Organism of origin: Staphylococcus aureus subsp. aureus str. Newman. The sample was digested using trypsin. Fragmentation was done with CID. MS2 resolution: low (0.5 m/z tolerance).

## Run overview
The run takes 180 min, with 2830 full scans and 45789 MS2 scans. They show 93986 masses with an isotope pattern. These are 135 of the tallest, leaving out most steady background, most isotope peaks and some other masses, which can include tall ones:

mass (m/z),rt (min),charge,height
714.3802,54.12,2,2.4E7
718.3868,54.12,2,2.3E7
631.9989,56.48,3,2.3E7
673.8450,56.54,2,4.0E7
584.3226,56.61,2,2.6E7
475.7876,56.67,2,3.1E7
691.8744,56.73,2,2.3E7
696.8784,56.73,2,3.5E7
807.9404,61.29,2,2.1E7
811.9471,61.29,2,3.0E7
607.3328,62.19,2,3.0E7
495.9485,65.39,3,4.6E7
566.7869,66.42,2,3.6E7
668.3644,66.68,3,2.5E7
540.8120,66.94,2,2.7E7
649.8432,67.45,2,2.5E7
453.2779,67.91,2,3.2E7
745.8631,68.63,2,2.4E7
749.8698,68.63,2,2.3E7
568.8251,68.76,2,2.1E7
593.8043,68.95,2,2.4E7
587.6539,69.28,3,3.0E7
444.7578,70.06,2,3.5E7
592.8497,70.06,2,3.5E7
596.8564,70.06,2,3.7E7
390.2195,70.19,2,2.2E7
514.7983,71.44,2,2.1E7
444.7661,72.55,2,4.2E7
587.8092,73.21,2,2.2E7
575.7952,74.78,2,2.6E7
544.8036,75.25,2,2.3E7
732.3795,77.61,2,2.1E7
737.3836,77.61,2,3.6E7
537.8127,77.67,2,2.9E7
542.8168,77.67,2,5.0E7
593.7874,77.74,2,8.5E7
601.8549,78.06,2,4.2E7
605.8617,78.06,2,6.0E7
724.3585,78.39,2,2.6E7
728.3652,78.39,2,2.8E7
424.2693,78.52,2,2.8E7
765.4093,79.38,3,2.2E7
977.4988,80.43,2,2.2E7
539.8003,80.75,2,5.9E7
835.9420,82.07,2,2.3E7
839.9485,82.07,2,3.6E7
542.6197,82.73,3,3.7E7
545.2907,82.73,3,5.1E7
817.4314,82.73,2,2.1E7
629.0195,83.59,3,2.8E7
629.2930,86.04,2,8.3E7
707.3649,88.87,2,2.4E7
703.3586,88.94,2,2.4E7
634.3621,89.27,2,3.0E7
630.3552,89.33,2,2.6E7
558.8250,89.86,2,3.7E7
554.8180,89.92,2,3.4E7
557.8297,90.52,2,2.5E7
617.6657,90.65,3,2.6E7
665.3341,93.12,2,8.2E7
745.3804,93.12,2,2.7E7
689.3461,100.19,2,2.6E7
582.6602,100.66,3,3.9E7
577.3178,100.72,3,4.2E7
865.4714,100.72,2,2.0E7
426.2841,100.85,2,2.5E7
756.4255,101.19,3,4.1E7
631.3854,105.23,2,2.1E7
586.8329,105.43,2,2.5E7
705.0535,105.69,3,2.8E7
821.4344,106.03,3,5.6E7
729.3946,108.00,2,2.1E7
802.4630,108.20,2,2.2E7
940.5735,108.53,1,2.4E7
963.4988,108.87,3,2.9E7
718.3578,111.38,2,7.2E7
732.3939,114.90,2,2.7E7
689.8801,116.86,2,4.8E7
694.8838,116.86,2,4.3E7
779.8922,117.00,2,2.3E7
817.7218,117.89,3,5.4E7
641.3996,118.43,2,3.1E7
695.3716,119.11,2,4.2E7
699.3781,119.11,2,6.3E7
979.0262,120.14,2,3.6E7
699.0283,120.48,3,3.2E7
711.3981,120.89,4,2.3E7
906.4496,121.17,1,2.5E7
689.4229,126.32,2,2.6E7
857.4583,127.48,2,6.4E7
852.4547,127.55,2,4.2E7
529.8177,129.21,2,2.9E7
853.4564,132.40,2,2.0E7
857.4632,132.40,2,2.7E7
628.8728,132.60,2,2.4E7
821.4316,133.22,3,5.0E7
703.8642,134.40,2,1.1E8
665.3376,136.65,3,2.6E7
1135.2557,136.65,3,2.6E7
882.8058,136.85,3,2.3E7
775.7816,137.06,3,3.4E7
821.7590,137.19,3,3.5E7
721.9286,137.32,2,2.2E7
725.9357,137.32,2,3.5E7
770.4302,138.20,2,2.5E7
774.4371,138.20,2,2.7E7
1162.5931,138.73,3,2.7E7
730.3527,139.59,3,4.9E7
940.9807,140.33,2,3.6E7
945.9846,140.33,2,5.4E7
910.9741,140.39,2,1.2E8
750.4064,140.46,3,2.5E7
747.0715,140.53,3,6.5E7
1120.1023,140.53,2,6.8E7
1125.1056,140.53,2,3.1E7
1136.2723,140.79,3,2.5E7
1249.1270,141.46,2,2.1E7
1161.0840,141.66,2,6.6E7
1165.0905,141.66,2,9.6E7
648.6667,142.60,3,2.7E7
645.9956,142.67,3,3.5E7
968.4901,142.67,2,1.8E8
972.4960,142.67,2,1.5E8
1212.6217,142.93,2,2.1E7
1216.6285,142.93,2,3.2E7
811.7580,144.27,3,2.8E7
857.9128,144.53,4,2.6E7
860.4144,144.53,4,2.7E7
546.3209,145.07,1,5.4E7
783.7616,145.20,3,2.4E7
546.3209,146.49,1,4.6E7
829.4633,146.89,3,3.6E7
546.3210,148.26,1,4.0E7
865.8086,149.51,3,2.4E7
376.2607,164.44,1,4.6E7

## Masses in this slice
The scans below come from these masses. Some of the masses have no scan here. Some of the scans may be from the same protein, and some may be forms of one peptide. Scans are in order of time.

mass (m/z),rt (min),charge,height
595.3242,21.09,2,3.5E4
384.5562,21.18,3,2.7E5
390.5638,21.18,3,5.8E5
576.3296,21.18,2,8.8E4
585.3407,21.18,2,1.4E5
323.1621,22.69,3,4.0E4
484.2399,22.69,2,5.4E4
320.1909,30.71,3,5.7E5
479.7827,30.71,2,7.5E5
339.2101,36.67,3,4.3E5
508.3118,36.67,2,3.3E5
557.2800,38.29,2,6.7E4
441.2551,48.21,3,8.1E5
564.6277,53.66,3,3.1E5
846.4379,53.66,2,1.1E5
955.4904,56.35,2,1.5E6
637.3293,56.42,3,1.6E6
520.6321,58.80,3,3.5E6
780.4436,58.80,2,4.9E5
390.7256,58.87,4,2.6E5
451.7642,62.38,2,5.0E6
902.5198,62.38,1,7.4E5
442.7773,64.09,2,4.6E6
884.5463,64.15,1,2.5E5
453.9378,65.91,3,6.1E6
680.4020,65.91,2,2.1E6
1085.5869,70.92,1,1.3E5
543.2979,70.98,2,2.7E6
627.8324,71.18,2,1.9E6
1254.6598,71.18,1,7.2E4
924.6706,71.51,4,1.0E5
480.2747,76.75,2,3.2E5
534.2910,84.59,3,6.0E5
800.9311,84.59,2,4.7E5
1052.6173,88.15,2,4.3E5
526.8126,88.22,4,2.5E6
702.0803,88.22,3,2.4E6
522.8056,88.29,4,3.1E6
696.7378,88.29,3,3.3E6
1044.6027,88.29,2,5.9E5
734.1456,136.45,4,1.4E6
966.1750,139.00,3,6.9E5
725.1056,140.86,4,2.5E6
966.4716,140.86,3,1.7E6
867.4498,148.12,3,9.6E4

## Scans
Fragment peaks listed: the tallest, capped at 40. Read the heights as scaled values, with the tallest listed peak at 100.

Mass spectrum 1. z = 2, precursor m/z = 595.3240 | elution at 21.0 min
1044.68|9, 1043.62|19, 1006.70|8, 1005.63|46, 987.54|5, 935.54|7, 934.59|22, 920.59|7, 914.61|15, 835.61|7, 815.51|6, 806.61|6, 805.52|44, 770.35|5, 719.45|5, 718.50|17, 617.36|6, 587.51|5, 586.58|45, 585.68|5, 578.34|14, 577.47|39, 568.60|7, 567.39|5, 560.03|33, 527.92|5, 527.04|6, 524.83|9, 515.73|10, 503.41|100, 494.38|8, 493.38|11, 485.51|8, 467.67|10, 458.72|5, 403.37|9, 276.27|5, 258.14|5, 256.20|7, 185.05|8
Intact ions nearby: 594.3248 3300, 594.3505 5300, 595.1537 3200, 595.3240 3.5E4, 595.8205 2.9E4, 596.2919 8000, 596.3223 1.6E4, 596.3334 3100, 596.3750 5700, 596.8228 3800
Assigned peaks: y_2 +EK (276.27) | y_4 +KV (503.41) | y_5 +N (617.36) | y_6 +T (718.50) | y_7 +S (805.52) | y_7 2+ (403.37) | y_8 +E (934.59) | y_8 2+ (467.67) | y_9 +A (1005.63) | y_10 2+ +L (560.03) | b_3 +ALA (256.20) | b_8 (815.51) | b_9 +V (914.61) | b_10 +E (1043.62) | y_2-H2O (258.14) | y_4-H2O (485.51) | y_9-H2O (987.54) | prec-H2O 2+ (586.58) | y_6 isotope (719.45) | y_7 isotope (806.61) | y_8 isotope (935.54) | y_9 isotope (1006.70) | b_10 isotope (1044.68)
First choice: ALAESTNKVEK
Certainty: very strong, 99%
Competing matches: nothing close
Protein: a variant or close relative of Uncharacterized protein SAV0385 (SAV0385, P60854)

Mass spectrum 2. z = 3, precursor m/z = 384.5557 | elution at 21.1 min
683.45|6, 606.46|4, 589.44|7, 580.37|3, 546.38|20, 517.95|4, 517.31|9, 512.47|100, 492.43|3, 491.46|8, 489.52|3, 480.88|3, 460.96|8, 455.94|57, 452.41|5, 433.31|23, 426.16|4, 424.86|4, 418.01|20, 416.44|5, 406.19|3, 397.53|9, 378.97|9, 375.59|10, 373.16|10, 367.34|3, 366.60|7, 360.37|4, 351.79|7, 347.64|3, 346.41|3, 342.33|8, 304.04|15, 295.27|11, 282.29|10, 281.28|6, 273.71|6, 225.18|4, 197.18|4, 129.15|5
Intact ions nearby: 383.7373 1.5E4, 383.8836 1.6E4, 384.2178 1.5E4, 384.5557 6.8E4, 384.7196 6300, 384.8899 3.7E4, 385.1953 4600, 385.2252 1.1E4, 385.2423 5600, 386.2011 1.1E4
Assigned peaks: y_3 +EER (433.31) | y_4 +L (546.38) | y_4 2+ (273.71) | y_5 +H (683.45) | y_6 2+ +Q (406.19) | y_7 2+ +V (455.94) | y_8 2+ +I (512.47) | b_5 (606.46) | b_6 2+ +L (360.37) | b_7 2+ +E (424.86) | b_8 2+ +E (489.52) | b_5 2+ or y_2 (304.04) | y_5 2+ or y_8 3+ (342.33) | prec-H2O 3+ (378.97)
First choice: KIVQHLEER
Certainty: very strong, 99%
Competing matches: nothing close
Protein: Uncharacterized protein SAV0385 (SAV0385, P60854)

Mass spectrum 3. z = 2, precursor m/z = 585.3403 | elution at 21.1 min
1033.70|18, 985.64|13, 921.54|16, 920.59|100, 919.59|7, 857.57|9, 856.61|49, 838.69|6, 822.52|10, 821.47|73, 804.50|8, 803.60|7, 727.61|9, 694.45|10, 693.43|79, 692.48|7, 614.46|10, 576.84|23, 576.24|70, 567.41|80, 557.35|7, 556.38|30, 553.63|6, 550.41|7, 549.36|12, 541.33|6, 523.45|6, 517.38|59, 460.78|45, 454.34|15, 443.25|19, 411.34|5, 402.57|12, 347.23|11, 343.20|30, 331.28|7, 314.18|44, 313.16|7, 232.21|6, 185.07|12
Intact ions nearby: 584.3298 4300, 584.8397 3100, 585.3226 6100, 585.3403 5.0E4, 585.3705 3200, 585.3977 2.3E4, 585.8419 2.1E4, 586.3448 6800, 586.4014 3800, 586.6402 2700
Assigned peaks: y_1 +R(+10.01) (185.07) | y_2 +E (314.18) | y_3 +E (443.25) | y_4 +L (556.38) | y_5 +H (693.43) | y_5 2+ (347.23) | y_6 +Q (821.47) | y_6 2+ (411.34) | y_7 +V (920.59) | y_7 2+ (460.78) | y_8 +I (1033.70) | y_8 2+ (517.38) | b_5 (614.46) | b_6 +L (727.61) | b_7 +E (856.61) | b_8 +E (985.64) | y_6-H2O (803.60) | y_6-NH3 (804.50) | b_2-H2O (232.21) | b_3-H2O (331.28) | b_7-H2O (838.69) | prec-H2O 2+ (576.24) | y_4 isotope (557.35) | y_5 isotope (694.45) | y_6 isotope (822.52) | b_7 isotope (857.57) | y_7 isotope (921.54)
First choice: K(+8.01)IVQHLEER(+10.01)
Certainty: very strong, 99%
Competing matches: nothing close
Protein: Uncharacterized protein SAV0385 (SAV0385, P60854)

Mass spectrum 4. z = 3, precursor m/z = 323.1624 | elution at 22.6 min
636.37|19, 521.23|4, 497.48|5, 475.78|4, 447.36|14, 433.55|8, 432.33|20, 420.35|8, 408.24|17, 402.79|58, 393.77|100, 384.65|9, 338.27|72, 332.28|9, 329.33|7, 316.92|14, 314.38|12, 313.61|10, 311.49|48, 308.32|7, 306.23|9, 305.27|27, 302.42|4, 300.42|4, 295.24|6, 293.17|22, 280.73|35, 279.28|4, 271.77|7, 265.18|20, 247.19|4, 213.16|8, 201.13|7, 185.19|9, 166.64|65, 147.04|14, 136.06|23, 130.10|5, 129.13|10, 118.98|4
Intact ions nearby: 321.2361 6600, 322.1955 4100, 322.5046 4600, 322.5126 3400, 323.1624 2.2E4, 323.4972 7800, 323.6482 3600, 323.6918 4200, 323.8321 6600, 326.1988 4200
Assigned peaks: y_3 +GKK (332.28) | y_3 2+ (166.64) | y_4 +D (447.36) | y_5 2+ +L (280.73) | y_6 2+ +D (338.27) | y_7 2+ +E (402.79) | b_2 +YE (293.17) | b_3 +D (408.24) | b_4 +L (521.23) | b_5 +D (636.37) | y_1-H2O (129.13) | y_3-H2O (314.38) | y_5-H2O 2+ (271.77) | y_6-H2O 2+ (329.33) | y_7-H2O 2+ (393.77) | a_2 (265.18) | y_1 or b_2 2+ (147.04) | imm. Y (136.06)
First choice: YEDLDGKK
Certainty: very strong, 99%
Competing matches: nothing close
Protein: Phosphoglycerate kinase (pgk, A6QF82)

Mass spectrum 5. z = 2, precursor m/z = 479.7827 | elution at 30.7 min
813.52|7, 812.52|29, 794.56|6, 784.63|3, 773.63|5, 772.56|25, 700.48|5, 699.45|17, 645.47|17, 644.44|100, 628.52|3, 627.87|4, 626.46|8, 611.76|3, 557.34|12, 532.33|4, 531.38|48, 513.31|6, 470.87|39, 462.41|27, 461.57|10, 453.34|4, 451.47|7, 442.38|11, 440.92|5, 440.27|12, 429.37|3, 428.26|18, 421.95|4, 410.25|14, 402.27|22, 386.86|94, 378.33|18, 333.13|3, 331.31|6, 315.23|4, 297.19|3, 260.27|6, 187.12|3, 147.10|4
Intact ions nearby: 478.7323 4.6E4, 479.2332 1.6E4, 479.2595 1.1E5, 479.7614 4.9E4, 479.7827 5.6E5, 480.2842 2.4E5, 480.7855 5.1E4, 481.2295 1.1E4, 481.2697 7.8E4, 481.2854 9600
Assigned peaks: y_1 +K (147.10) | y_2 +I (260.27) | y_3 +A (331.31) | y_4 +A (402.27) | y_5 +E (531.38) | y_6 +L (644.44) | y_7 +K (772.56) | y_7 2+ (386.86) | y_8 2+ +E (451.47) | b_2 +GE (187.12) | b_3 +K (315.23) | b_4 +L (428.26) | b_5 +E (557.34) | b_6 +A (628.52) | b_7 +A (699.45) | b_8 +I (812.52) | y_5-H2O (513.31) | y_6-H2O (626.46) | y_8-H2O 2+ (442.38) | b_3-H2O (297.19) | b_4-H2O (410.25) | b_8-H2O (794.56) | prec-H2O 2+ (470.87) | b_4 isotope (429.37) | y_5 isotope (532.33) | y_6 isotope (645.47) | b_7 isotope (700.48) | y_7 isotope (773.63) | b_8 isotope (813.52)
First choice: GEKLEAAIK
Certainty: very strong, 99%
Competing matches: nothing close
Protein: Phosphoglycerate kinase (pgk, A6QF82)

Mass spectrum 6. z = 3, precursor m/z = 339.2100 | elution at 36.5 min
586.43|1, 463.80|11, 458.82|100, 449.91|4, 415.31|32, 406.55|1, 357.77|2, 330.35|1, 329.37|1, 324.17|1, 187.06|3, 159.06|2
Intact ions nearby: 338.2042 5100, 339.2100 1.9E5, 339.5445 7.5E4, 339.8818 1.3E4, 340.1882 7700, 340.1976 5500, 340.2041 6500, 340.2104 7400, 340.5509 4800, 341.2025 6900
Assigned peaks: y_5 (586.43) | y_6 2+ +K (357.77) | y_7 2+ +D (415.31) | y_8 2+ +S (458.82) | b_2 +VS (187.06) | y_8-H2O 2+ (449.91) | a_2 (159.06)
First choice: VSDKINVIK
Certainty: very strong, 99%
Competing matches: nothing close
Protein: Phosphoglycerate kinase (pgk, A6QF82)

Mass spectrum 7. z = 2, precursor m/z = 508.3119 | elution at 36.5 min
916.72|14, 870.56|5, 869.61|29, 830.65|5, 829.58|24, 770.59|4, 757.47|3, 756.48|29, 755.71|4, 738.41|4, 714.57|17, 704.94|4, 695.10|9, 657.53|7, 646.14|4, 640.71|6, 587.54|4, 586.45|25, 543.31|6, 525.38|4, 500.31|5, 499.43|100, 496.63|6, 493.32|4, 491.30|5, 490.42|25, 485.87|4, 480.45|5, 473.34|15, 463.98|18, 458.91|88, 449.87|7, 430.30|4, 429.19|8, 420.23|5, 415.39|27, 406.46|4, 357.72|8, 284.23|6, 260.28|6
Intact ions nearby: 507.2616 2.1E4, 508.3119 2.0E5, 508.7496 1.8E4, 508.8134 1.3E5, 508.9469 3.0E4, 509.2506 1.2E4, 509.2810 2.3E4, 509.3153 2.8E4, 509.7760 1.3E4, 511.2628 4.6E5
Same neutral mass as scan 6, in a different charge state and at about the same time. Recurring here: that scan's y_5, y_6 2+, y_7 2+ and y_8 2+.
Assigned peaks: y_2 +IK (260.28) | y_4 +NV (473.34) | y_5 +I (586.45) | y_6 +K (714.57) | y_6 2+ (357.72) | y_7 +D (829.58) | y_7 2+ (415.39) | y_8 +S (916.72) | y_8 2+ (458.91) | b_4 (430.30) | b_5 +I (543.31) | b_6 +N (657.53) | b_7 +V (756.48) | b_8 +I (869.61) | b_3-H2O (284.23) | b_5-H2O (525.38) | b_7-H2O (738.41) | prec-H2O 2+ (499.43) | y_5 isotope (587.54) | b_7 isotope (757.47) | y_7 isotope (830.65) | b_8 isotope (870.56)
First choice: VSDKINVIK
Certainty: very strong, 99%
Competing matches: nothing close
Protein: Phosphoglycerate kinase (pgk, A6QF82)

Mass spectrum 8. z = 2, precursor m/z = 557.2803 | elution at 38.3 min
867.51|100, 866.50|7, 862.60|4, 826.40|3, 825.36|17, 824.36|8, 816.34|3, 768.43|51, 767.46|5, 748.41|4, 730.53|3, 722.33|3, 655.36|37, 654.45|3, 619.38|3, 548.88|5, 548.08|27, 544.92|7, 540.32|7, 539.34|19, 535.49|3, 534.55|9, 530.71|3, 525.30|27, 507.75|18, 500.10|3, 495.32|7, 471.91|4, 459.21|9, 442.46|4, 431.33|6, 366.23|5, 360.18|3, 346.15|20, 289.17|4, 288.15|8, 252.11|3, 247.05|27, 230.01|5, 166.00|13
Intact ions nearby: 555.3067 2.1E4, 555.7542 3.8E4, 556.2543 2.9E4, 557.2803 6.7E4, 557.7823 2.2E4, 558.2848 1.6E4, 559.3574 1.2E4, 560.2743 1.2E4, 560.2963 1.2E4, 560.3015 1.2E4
Assigned peaks: y_2 +PK(+8.01) (252.11) | y_3 +N (366.23) | y_4 +E (495.32) | y_5 +C(+57.02) (655.36) | y_6 +I (768.43) | y_7 +V (867.51) | y_8 2+ +M(+15.99) (507.75) | b_2 +VM(+15.99) (247.05) | b_3 +V (346.15) | b_4 +I (459.21) | b_5 +C(+57.02) (619.38) | b_6 +E (748.41) | a_4 (431.33) | prec-H2O 2+ (548.08)
First choice: VM(+15.99)VIC(+57.02)ENPK(+8.01)
Certainty: very strong, 99%
Competing matches: nothing close
Protein: Large ribosomal subunit protein bL36 (rpmJ, A6QJ69)

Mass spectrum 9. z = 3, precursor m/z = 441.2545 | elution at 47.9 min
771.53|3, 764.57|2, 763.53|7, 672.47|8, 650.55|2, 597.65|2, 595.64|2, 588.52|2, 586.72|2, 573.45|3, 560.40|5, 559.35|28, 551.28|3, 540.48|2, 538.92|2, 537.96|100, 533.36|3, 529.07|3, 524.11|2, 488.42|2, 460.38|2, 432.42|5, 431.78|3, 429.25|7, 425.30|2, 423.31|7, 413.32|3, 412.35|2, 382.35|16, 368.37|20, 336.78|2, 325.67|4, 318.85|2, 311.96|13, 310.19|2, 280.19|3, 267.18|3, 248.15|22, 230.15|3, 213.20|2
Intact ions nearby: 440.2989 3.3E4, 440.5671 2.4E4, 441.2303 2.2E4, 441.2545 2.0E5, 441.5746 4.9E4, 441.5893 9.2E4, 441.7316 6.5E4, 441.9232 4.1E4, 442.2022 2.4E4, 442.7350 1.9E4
Assigned peaks: y_2 +TK (248.15) | y_5 +PVD (559.35) | y_5 2+ (280.19) | y_6 +L (672.47) | y_6 2+ (336.78) | y_7 +V (771.53) | b_3 +HGD (310.19) | b_5 +KI (551.28) | b_6 +V (650.55) | b_7 +L (763.53) | b_7 2+ (382.35) | b_10 2+ +PVD (537.96) | b_5-H2O (533.36) | y_5 isotope (560.40) | b_7 isotope (764.57)
First choice: HGDKIVLPVDTK
Certainty: very strong, 99%
Competing matches: nothing close
Protein: Phosphoglycerate kinase (pgk, A6QF82)

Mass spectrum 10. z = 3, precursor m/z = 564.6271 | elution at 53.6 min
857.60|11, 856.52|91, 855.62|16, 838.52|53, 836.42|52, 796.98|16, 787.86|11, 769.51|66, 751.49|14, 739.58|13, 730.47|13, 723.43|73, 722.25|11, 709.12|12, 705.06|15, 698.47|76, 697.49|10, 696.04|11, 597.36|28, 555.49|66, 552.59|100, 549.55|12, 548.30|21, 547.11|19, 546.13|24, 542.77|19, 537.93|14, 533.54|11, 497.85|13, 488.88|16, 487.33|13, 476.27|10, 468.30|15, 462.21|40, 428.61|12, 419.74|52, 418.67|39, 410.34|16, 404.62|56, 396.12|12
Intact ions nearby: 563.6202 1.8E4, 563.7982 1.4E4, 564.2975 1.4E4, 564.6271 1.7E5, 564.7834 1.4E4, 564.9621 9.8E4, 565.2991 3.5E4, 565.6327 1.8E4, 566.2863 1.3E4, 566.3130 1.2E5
Assigned peaks: y_4 (468.30) | y_5 +E (597.36) | y_6 +T (698.47) | y_8 +SA (856.52) | y_10 2+ +QI (549.55) | y_13 2+ +K(+8.01)ED (739.58) | y_14 2+ +D (796.98) | b_6 (723.43) | b_7 +I (836.42) | b_7 2+ (418.67) | b_8 2+ +S (462.21) | b_9 2+ +A (497.85) | b_10 2+ +T (548.30) | b_13 2+ +EAI (705.06) | b_9-H2O 2+ (488.88) | b_13-H2O 2+ (696.04) | y_7 or b_14 2+ (769.51) | y_8 isotope (857.60)
First choice: VDK(+8.01)EDQISATEAIEK(+8.01)
Certainty: very strong, 99%
Competing matches: nothing close
Protein: Uncharacterized protein SAV0385 (SAV0385, P60854)

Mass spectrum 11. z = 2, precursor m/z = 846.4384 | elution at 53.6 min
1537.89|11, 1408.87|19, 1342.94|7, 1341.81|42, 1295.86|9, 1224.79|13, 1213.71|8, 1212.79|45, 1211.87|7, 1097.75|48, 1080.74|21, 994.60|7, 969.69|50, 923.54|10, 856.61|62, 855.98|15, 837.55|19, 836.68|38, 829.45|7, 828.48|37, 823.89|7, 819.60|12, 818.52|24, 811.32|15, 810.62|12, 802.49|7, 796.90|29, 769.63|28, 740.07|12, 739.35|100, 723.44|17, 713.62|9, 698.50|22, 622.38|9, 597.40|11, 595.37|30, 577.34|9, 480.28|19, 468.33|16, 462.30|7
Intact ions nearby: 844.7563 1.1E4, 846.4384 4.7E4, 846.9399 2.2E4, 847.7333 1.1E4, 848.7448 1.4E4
The same neutral mass as scan 10, at another charge and at about the same time. Shared peaks include that scan's b_6, b_7, y_4, y_5, y_6, y_8 and y_13 2+.
Assigned peaks: y_4 (468.33) | y_5 +E (597.40) | y_6 +T (698.50) | y_7 +A (769.63) | y_8 +S (856.61) | y_9 +I (969.69) | y_10 +Q (1097.75) | y_11 +D (1212.79) | y_12 +E (1341.81) | y_13 2+ +K(+8.01) (739.35) | b_4 (480.28) | b_5 +D (595.37) | b_6 +Q (723.44) | b_7 +I (836.68) | b_8 +S (923.54) | b_9 +A (994.60) | b_11 +TE (1224.79) | b_12 +A (1295.86) | b_13 +I (1408.87) | b_14 +E (1537.89) | y_10-NH3 (1080.74) | b_4-H2O (462.30) | b_5-H2O (577.34) | b_7-H2O (818.52) | b_7-H2O isotope (819.60) | y_11 isotope (1213.71) | y_12 isotope (1342.94)
First choice: VDK(+8.01)EDQISATEAIEK(+8.01)
Certainty: very strong, 99%
Competing matches: nothing close
Protein: Uncharacterized protein SAV0385 (SAV0385, P60854)

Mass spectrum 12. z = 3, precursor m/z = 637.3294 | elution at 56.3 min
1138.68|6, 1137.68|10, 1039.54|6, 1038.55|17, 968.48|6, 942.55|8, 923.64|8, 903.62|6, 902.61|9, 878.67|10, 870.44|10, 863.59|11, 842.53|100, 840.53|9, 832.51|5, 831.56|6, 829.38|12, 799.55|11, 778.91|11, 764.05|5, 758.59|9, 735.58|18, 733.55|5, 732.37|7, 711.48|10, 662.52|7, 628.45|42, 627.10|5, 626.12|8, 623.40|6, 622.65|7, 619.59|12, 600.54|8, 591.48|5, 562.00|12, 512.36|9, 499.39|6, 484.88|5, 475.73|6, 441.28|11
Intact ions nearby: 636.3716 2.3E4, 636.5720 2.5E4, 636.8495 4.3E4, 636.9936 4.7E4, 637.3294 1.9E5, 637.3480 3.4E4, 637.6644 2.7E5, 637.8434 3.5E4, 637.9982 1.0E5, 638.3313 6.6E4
Assigned peaks: y_4 (441.28) | y_5 +A (512.36) | y_7 +AQ (711.48) | y_8 +E (840.53) | y_9 +Q (968.48) | y_9 2+ (484.88) | y_15 2+ (799.55) | y_16 2+ +Q (863.59) | b_8 (829.38) | b_9 +I (942.55) | b_11 2+ +QE (600.54) | b_14 2+ +AQA (735.58) | b_15 2+ +S (778.91) | b_16 2+ +Q (842.53) | b_17 2+ +A (878.67) | y_6-NH3 (623.40) | b_11-H2O 2+ (591.48)
First choice: AIQTSQEAIQEAQASQAK(+8.01)
Certainty: very strong, 99%
Competing matches: nothing close
Protein: Uncharacterized protein SAV0385 (SAV0385, P60854)

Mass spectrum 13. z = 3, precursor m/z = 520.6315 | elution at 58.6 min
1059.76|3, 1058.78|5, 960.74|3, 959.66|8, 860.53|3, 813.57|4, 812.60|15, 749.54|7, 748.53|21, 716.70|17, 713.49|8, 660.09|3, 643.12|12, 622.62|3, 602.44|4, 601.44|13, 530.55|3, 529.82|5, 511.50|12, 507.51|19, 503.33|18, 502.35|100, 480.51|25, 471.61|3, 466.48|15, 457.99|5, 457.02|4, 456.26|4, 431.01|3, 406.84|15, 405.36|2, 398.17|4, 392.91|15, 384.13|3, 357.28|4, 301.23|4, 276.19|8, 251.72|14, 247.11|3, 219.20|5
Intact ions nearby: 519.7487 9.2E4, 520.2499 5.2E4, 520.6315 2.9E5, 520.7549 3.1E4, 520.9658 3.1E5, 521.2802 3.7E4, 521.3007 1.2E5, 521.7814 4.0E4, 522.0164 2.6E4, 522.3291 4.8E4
Assigned peaks: y_2 +TR (276.19) | y_3 +E (405.36) | y_4 +P (502.35) | y_4 2+ (251.72) | y_5 +V (601.44) | y_5 2+ (301.23) | y_6 +F (748.53) | y_11 2+ (660.09) | y_12 2+ +L (716.70) | b_6 (713.49) | b_7 +V (812.60) | b_7 2+ (406.84) | b_8 +F (959.66) | b_8 2+ (480.51) | b_9 +V (1058.78) | b_11 2+ +PE (643.12) | y_4 isotope (503.33) | y_6 isotope (749.54) | b_7 isotope (813.57) | b_8 isotope (960.74) | b_9 isotope (1059.76)
First choice: KLDKEVVFVPETR
Certainty: very strong, 99%
Competing matches: nothing close
Protein: Phosphoglycerate kinase (pgk, A6QF82)

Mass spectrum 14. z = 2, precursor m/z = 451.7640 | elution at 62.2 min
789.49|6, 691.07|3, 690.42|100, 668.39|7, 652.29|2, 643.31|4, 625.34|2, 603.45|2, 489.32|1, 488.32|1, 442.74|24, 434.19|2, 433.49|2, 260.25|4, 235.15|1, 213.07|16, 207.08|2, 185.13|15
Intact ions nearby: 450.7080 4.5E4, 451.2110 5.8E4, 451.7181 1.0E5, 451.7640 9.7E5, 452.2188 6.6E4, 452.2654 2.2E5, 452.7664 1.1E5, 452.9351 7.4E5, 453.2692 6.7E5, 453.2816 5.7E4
Assigned peaks: y_2 +LK (260.25) | y_4 +LD (488.32) | y_6 +SD (690.42) | y_7 +V (789.49) | b_2 +IV (213.07) | b_6 (643.31) | b_6-H2O (625.34) | a_2 (185.13) | prec-H2O 2+ (442.74)
First choice: IVSDLDLK
Certainty: very strong, 99%
Competing matches: nothing close
Protein: Phosphoglycerate kinase (pgk, A6QF82)

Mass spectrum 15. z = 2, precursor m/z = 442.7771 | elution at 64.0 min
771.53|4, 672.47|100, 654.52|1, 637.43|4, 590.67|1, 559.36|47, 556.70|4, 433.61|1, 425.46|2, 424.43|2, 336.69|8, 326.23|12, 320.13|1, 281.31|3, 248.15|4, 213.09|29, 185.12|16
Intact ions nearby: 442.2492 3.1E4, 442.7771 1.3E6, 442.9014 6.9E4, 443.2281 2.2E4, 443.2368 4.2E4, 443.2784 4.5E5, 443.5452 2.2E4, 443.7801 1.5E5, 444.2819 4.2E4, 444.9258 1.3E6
Compared with scan 9, the neutral mass is about 437.20 Da lighter. Recurring here: that scan's y_2, y_5, y_6, y_6 2+ and y_7. Shifted by that mass: that scan's b_6 to 213.09 (b_2 here), b_7 to 326.23 (b_3 here).
Assigned peaks: y_2 +TK (248.15) | y_5 +PVD (559.36) | y_6 +L (672.47) | y_6 2+ (336.69) | y_7 +V (771.53) | b_2 +IV (213.09) | b_3 +L (326.23) | b_6 +PVD (637.43) | a_2 (185.12)
First choice: IVLPVDTK
Certainty: very strong, 99%
Competing matches: nothing close
Protein: Phosphoglycerate kinase (pgk, A6QF82)

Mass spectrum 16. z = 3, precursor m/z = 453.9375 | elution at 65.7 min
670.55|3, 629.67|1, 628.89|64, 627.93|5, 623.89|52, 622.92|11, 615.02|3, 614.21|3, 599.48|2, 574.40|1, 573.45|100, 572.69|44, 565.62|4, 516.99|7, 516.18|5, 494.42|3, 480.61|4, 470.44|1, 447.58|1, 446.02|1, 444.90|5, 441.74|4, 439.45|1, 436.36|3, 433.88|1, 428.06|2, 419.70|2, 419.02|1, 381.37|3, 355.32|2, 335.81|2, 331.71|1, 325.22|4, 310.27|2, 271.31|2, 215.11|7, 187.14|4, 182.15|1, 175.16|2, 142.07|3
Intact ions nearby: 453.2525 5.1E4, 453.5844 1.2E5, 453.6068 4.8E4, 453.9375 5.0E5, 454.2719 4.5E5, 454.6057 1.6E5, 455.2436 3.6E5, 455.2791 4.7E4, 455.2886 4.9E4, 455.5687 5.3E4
Assigned peaks: y_3 +LSK(+8.01) (355.32) | y_5 +ED (599.48) | y_6 +A (670.55) | y_9 2+ +R(+10.01)PV (516.99) | y_10 2+ +L (573.45) | y_11 2+ +T (623.89) | b_2 +LT (215.11) | b_4 +LR(+10.01) (494.42) | b_7 2+ +PVA (381.37) | a_2 (187.14)
First choice: LTLR(+10.01)PVAEDLSK(+8.01)
Certainty: very strong, 99%
Competing matches: nothing close
Protein: Phosphoglycerate kinase (pgk, A6QF82)

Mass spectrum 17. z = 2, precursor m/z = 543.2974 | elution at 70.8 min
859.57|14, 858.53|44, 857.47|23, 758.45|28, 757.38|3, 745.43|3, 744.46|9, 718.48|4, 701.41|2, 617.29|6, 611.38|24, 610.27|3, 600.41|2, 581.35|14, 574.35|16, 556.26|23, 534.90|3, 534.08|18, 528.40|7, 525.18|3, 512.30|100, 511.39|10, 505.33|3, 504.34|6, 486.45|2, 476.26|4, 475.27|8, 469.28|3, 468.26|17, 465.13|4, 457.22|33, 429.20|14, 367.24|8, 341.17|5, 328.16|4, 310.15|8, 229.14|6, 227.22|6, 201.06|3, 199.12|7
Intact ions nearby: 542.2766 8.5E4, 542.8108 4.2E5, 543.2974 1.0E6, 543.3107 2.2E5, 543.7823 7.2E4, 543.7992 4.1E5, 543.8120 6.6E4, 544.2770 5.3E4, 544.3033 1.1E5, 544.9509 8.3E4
Assigned peaks: y_4 (512.30) | y_5 +V (611.38) | y_6 +F (758.45) | y_7 +V (857.47) | y_7 2+ (429.20) | b_2 +EV (229.14) | b_3 +V (328.16) | b_4 +F (475.27) | b_5 +V (574.35) | b_3-H2O (310.15) | b_4-H2O (457.22) | b_5-H2O (556.26) | a_2 (201.06) | prec-H2O 2+ (534.08)
First choice: EVVFVPETR(+10.01)
Certainty: very strong, 99%
Competing matches: nothing close
Protein: Phosphoglycerate kinase (pgk, A6QF82)

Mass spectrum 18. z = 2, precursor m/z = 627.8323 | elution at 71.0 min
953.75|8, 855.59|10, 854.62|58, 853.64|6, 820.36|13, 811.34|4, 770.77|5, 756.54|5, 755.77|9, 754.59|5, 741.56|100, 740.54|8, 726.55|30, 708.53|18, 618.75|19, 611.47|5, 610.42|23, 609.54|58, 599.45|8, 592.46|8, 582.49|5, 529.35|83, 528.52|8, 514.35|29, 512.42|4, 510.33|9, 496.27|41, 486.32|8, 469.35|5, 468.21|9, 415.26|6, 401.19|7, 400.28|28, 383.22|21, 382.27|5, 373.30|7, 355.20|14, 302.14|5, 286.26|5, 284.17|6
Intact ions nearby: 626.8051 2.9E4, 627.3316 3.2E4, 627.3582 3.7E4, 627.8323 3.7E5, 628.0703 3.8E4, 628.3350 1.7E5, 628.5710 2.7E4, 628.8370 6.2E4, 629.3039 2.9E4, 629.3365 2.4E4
Assigned peaks: y_2 +TR(+10.01) (286.26) | y_3 +N (400.28) | y_4 +E (529.35) | y_6 +LV (741.56) | y_7 +L (854.62) | y_8 +V (953.75) | b_3 +EGD (302.14) | b_5 +VL (514.35) | b_7 +LV (726.55) | b_8 +E (855.59) | y_3-H2O (382.27) | y_4-NH3 (512.42) | b_3-H2O (284.17) | b_5-H2O (496.27) | b_6-H2O (609.54) | b_7-H2O (708.53) | a_4 (373.30) | a_5 (486.32) | a_6 (599.45) | b_4-H2O or y_3-NH3 (383.22) | prec-H2O 2+ (618.75)
First choice: EGDVLLVENTR(+10.01)
Certainty: very strong, 99%
Competing matches: nothing close
Protein: Phosphoglycerate kinase (pgk, A6QF82)

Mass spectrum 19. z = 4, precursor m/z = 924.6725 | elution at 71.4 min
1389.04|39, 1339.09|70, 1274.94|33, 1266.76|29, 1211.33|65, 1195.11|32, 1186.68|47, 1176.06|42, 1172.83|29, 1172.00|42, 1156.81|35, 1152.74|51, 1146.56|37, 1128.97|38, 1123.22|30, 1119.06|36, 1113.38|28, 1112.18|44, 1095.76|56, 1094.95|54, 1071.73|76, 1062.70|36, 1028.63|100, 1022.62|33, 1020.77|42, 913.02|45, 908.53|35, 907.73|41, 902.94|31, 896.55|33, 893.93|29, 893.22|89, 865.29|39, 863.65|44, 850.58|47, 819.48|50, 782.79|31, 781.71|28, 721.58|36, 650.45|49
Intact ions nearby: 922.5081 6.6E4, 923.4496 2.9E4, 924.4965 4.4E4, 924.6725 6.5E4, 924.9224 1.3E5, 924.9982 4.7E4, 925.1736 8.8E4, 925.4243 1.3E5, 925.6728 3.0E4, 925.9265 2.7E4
Assigned peaks: y_6 (650.45) | y_7 +A (721.58) | y_8 +E (850.58) | y_10 +VA (1020.77) | y_22 2+ (1172.00) | y_22 3+ (781.71) | y_31 3+ (1094.95) | b_24 2+ (1274.94)
First choice: NDNAAETSNK(+8.01)EATVDAEAQHDAEQQVAEAHAEASK(+8.01)
Certainty: weak, 50%
Competing matches: nothing close
Protein: a variant or close relative of Uncharacterized protein SAV0385 (SAV0385, P60854), if the peptide is right

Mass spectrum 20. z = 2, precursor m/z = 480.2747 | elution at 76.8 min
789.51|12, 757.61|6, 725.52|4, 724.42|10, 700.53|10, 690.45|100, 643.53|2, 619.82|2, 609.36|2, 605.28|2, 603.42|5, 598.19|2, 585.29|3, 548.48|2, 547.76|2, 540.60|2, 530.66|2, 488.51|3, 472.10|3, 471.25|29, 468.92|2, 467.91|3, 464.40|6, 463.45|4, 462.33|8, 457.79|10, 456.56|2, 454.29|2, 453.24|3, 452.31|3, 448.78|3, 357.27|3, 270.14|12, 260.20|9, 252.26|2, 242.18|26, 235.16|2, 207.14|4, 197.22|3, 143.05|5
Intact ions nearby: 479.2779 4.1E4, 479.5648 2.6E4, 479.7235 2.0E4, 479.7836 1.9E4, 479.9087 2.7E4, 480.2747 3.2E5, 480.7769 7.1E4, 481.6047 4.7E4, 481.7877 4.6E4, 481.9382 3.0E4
Compared with scan 14, the neutral mass is about 57.02 Da heavier. Recurring here: scan 14's y_2, y_4, y_6 and y_7. Shifted by that mass: that scan's b_2 to 270.14, b_6 to 700.53.
Assigned peaks: y_2 +LK (260.20) | y_4 +LD (488.51) | y_5 +D (603.42) | y_6 +S (690.45) | y_7 +V (789.51) | b_2 +(+57.02)-IV (270.14) | b_6 (700.53) | b_2-H2O (252.26) | a_1 (143.05) | a_2 or y_2-H2O (242.18)
First choice: (+57.02)-IVSDLDLK
Certainty: strong, 85%
Competing matches: nothing close
Protein: Phosphoglycerate kinase (pgk, A6QF82)

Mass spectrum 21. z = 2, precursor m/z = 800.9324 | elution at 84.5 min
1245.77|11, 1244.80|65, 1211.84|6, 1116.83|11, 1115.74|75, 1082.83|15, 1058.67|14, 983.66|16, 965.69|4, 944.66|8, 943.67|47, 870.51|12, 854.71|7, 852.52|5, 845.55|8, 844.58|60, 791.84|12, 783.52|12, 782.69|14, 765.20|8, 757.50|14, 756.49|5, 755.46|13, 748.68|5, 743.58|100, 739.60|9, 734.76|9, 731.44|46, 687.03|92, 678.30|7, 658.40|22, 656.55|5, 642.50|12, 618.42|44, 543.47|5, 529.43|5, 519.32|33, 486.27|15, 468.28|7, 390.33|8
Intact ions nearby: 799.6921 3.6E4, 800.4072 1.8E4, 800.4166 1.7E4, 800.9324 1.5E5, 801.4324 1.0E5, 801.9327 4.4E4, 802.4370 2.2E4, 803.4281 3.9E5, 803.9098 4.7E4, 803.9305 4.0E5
Assigned peaks: y_3 +NTR (390.33) | y_4 +E (519.32) | y_5 +V (618.42) | y_6 +L (731.44) | y_7 +L (844.58) | y_8 +V (943.67) | y_9 +D (1058.67) | y_10 +G (1115.74) | y_11 +E (1244.80) | y_12 2+ +K (687.03) | y_13 2+ +L (743.58) | b_4 (486.27) | b_5 +G (543.47) | b_6 +D (658.40) | b_7 +V (757.50) | b_8 +L (870.51) | b_9 +L (983.66) | b_10 +V (1082.83) | b_11 +E (1211.84) | b_4-H2O (468.28) | b_8-H2O (852.52) | b_9-H2O (965.69) | prec-H2O 2+ (791.84) | y_7 isotope (845.55) | y_8 isotope (944.66) | y_10 isotope (1116.83) | y_11 isotope (1245.77)
First choice: DLKEGDVLLVENTR
Certainty: very strong, 99%
Competing matches: nothing close
Protein: Phosphoglycerate kinase (pgk, A6QF82)

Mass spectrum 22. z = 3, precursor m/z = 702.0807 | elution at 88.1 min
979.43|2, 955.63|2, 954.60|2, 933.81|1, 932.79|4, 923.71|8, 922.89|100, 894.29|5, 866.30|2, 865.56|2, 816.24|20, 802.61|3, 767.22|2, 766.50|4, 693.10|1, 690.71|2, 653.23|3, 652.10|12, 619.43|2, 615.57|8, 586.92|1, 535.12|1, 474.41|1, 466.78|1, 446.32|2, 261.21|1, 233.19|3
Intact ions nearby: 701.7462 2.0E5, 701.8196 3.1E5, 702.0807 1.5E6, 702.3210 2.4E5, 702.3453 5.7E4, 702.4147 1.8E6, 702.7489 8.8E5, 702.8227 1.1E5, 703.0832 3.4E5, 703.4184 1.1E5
Assigned peaks: y_10 (932.79) | y_13 2+ +PHK(+8.01) (652.10) | y_15 2+ +ND (766.50) | y_16 2+ +V (816.24) | y_17 2+ +V (865.56) | y_18 2+ +G (894.29) | y_19 2+ +G (922.89) | y_19 3+ (615.57) | y_20 2+ +I (979.43) | b_8 (802.61) | a_2 (233.19) | y_10 isotope (933.81)
First choice: FIGGVVNDPHK(+8.01)PVVAILGGAK(+8.01)
Certainty: strong, 90%
Competing matches: nothing close
Protein: Phosphoglycerate kinase (pgk, A6QF82)

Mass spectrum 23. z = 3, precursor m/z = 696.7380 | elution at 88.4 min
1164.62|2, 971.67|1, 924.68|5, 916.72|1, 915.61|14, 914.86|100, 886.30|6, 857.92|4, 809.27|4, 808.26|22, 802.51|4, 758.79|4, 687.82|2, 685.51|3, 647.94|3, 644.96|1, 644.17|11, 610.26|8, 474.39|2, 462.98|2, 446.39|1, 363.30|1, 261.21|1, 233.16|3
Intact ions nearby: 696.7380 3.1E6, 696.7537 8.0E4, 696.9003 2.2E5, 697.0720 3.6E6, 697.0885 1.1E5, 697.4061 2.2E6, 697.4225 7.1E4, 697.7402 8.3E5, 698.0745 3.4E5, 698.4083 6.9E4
Against scan 22, this peptide measures about 16.03 Da lighter. Recurring here: scan 22's b_8. Shifted by that mass, divided by the ion's charge: scan 22's y_13 2+ to 644.17, y_15 2+ to 758.79, y_16 2+ to 808.26, y_17 2+ to 857.92, y_18 2+ to 886.30.
Assigned peaks: y_10 (924.68) | y_13 2+ +PHK (644.17) | y_15 2+ +ND (758.79) | y_16 2+ +V (808.26) | y_17 2+ +V (857.92) | y_18 2+ +G (886.30) | y_19 2+ +G (914.86) | y_19 3+ (610.26) | y_20 3+ +I (647.94) | b_2 +FI (261.21) | b_5 +GGV (474.39) | b_8 +VND (802.51) | b_11 +PHK (1164.62) | a_2 (233.16)
First choice: FIGGVVNDPHKPVVAILGGAK
Certainty: strong, 90%
Competing matches: nothing close
Protein: Phosphoglycerate kinase (pgk, A6QF82)

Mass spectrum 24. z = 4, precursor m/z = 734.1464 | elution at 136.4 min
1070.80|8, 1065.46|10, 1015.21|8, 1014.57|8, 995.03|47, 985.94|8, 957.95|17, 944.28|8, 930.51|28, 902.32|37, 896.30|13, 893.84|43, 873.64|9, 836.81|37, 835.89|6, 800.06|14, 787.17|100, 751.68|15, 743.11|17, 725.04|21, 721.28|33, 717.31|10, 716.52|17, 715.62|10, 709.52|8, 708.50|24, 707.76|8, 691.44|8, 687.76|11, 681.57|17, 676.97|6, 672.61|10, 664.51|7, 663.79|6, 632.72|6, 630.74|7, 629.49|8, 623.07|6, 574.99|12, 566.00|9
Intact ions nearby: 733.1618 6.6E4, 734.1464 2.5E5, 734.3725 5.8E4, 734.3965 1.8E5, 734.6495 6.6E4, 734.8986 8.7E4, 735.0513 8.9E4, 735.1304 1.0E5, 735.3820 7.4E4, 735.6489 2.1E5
Assigned peaks: y_12 2+ (751.68) | y_13 2+ +A (787.17) | y_14 2+ +V (836.81) | y_15 2+ +N (893.84) | y_16 2+ +Q (957.95) | y_17 3+ +N (676.97) | y_23 3+ (902.32) | b_10 2+ (574.99) | b_12 2+ +NV (681.57) | b_6-NH3 (691.44) | y_17 2+ or y_8-H2O (1014.57) | b_19 2+ or y_18 2+ (1065.46)
First choice: NDDK(+8.01)NLPTNQNVAQLVEDLR(+10.01)LEIQK(+8.01)
Certainty: strong, 90%
Competing matches: nothing close
Protein: Uncharacterized protein SAV0385 (SAV0385, P60854)

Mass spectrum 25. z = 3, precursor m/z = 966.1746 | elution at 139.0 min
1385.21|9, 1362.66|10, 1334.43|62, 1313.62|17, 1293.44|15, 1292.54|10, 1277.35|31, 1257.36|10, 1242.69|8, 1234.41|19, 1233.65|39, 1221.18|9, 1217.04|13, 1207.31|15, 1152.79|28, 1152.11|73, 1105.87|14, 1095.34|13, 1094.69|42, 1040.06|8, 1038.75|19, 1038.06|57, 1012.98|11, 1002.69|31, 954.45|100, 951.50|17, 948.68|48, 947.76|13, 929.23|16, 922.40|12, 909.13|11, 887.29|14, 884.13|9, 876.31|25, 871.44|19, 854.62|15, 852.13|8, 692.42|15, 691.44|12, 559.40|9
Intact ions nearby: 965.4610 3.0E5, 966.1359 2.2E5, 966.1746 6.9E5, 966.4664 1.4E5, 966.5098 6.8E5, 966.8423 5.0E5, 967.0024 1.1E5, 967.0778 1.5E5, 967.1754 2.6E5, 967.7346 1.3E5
Assigned peaks: y_7 (854.62) | y_9 +K(+8.01)D (1105.87) | y_14 2+ (871.44) | y_15 2+ +D (929.23) | y_16 2+ +F (1002.69) | y_17 2+ +A (1038.06) | y_18 2+ +L (1094.69) | y_20 2+ +YD (1233.65) | y_21 2+ +S (1277.35) | y_21 3+ (852.13) | y_22 2+ +N (1334.43) | y_23 2+ +T (1385.21) | b_17-H2O 2+ (1012.98) | b_20-H2O 2+ (1207.31) | b_6-NH3 or y_17 3+ (692.42) | b_19 2+ or y_19 2+ (1152.11)
First choice: QTNSYDLAFDELEK(+8.01)EK(+8.01)DFLQVIVK(+8.01)
Certainty: very strong, 99%
Competing matches: nothing close
Protein: Uncharacterized protein SAV0385 (SAV0385, P60854)

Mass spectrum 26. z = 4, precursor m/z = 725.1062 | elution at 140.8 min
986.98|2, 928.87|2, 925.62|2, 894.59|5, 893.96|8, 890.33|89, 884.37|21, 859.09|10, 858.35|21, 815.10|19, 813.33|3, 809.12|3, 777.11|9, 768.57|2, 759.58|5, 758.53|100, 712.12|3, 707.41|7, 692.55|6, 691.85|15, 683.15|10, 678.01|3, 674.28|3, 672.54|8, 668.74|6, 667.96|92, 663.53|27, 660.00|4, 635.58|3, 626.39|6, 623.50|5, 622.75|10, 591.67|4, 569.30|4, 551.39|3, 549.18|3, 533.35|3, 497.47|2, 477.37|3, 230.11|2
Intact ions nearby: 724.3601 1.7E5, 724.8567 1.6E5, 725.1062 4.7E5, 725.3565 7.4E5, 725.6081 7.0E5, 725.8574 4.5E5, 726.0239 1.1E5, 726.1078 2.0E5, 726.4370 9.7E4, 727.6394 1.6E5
Assigned peaks: y_8 (884.37) | y_11 2+ +FVN (622.75) | y_12 2+ +V (672.54) | y_14 2+ +GD (758.53) | y_16 2+ +SL (858.35) | y_17 2+ +A (893.96) | y_18 2+ +W (986.98) | y_21 3+ +GK(+8.01)Y (777.11) | y_24 3+ +PEL (890.33) | b_2 +ND (230.11) | b_5 +PEL (569.30) | b_6 +G (626.39) | b_8 +K(+8.01)Y (925.62) | b_11 2+ +WAS (635.58) | b_12 2+ +L (691.85) | y_4-NH3 (477.37) | y_5-H2O (533.35) | b_12-H2O 2+ (683.15) | y_15 2+ or y_22 3+ (815.10)
First choice: NDPELGK(+8.01)YWASLGDVFVNDAFGTAHR(+10.01)
Certainty: very strong, 99%
Competing matches: nothing close
Protein: Phosphoglycerate kinase (pgk, A6QF82)

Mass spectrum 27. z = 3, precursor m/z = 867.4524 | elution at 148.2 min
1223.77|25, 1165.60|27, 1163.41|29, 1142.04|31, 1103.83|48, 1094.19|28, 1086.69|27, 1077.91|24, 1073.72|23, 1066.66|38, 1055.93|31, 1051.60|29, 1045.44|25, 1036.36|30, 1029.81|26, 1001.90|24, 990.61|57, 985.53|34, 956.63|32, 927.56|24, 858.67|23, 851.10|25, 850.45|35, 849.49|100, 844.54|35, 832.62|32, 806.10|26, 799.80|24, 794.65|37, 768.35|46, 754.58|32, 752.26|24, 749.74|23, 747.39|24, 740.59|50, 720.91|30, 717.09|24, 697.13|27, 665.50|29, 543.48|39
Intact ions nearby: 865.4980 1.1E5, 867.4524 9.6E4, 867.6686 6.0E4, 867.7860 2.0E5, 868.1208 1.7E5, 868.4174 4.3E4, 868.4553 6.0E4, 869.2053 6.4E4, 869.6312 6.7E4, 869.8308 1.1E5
Assigned peaks: y_6 (747.39) | y_8 +EN (990.61) | y_9 +I (1103.83) | y_12 2+ +DTI (717.09) | b_14 2+ (749.74) | b_15 2+ +I (806.10) | b_17 2+ +EN (927.56) | b_22 2+ (1223.77) | y_19-H2O 2+ (1077.91) | b_14-H2O 2+ (740.59) | b_20-H2O 2+ (1094.19) | y_4 or b_5 (543.48) | y_18 2+ or b_19 2+ (1029.81) | y_19 2+ or y_9-NH3 (1086.69)
First choice: EIADNADNVLLDTIIENGFFIQK(+8.01)
Certainty: moderate, 80%
Competing matches: nothing close
Protein: Staphylococcal accessory gene regulator protein C (agrC, A0A0H3K9P2), if the peptide is right

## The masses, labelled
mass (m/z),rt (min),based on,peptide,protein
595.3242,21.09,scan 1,ALAESTNKVEK,a variant or close relative of SAV0385
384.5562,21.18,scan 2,KIVQHLEER,SAV0385
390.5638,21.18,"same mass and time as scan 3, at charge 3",K(+8.01)IVQHLEER(+10.01),SAV0385
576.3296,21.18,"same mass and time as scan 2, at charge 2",KIVQHLEER,SAV0385
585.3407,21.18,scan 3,K(+8.01)IVQHLEER(+10.01),SAV0385
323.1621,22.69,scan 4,YEDLDGKK,pgk
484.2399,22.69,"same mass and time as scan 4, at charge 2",YEDLDGKK,pgk
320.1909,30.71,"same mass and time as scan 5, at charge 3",GEKLEAAIK,pgk
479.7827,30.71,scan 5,GEKLEAAIK,pgk
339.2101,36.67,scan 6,VSDKINVIK,pgk
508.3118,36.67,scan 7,VSDKINVIK,pgk
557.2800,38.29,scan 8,VM(+15.99)VIC(+57.02)ENPK(+8.01),rpmJ
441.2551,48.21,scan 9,HGDKIVLPVDTK,pgk
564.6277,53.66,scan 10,VDK(+8.01)EDQISATEAIEK(+8.01),SAV0385
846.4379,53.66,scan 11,VDK(+8.01)EDQISATEAIEK(+8.01),SAV0385
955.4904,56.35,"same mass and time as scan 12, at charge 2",AIQTSQEAIQEAQASQAK(+8.01),SAV0385
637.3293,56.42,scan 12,AIQTSQEAIQEAQASQAK(+8.01),SAV0385
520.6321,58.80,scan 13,KLDKEVVFVPETR,pgk
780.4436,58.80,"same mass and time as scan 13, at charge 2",KLDKEVVFVPETR,pgk
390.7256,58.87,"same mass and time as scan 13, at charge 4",KLDKEVVFVPETR,pgk
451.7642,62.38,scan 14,IVSDLDLK,pgk
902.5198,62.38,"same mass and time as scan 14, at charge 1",IVSDLDLK,pgk
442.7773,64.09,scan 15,IVLPVDTK,pgk
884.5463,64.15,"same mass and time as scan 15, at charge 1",IVLPVDTK,pgk
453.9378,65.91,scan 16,LTLR(+10.01)PVAEDLSK(+8.01),pgk
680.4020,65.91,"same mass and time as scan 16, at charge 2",LTLR(+10.01)PVAEDLSK(+8.01),pgk
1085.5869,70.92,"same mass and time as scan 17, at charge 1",EVVFVPETR(+10.01),pgk
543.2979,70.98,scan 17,EVVFVPETR(+10.01),pgk
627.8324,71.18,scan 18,EGDVLLVENTR(+10.01),pgk
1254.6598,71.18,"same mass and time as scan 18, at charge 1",EGDVLLVENTR(+10.01),pgk
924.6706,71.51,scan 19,NDNAAETSNK(+8.01)EATVDAEAQHDAEQQVAEAHAEASK(+8.01) (uncertain),"a variant or close relative of SAV0385, if the peptide is right"
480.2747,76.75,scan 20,(+57.02)-IVSDLDLK,pgk
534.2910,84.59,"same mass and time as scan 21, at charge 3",DLKEGDVLLVENTR,pgk
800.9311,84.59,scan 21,DLKEGDVLLVENTR,pgk
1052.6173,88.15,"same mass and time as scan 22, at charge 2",FIGGVVNDPHK(+8.01)PVVAILGGAK(+8.01),pgk
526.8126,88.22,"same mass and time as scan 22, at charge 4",FIGGVVNDPHK(+8.01)PVVAILGGAK(+8.01),pgk
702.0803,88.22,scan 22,FIGGVVNDPHK(+8.01)PVVAILGGAK(+8.01),pgk
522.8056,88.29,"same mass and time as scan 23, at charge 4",FIGGVVNDPHKPVVAILGGAK,pgk
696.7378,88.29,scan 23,FIGGVVNDPHKPVVAILGGAK,pgk
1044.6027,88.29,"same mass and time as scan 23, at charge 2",FIGGVVNDPHKPVVAILGGAK,pgk
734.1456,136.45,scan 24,NDDK(+8.01)NLPTNQNVAQLVEDLR(+10.01)LEIQK(+8.01),SAV0385
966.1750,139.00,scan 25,QTNSYDLAFDELEK(+8.01)EK(+8.01)DFLQVIVK(+8.01),SAV0385
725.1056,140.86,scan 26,NDPELGK(+8.01)YWASLGDVFVNDAFGTAHR(+10.01),pgk
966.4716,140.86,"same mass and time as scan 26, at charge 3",NDPELGK(+8.01)YWASLGDVFVNDAFGTAHR(+10.01),pgk
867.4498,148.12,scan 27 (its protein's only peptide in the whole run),EIADNADNVLLDTIIENGFFIQK(+8.01) (uncertain),"agrC, if the peptide is right (rests on one peptide)"

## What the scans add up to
- Scans 1, 2, 3, 10, 11, 12, 24 and 25: 6 peptides of Uncharacterized protein SAV0385 (SAV0385, P60854) or of its close relatives. Scan 19 may belong here too.
- Scans 4, 5, 6, 7, 9, 13, 14, 15, 16, 17, 18, 20, 21, 22, 23 and 26: 13 peptides of Phosphoglycerate kinase (pgk, A6QF82). These scans cover residues 5-12, 72-127, 131-156, 182-211 and 258-269 of its 396 residues.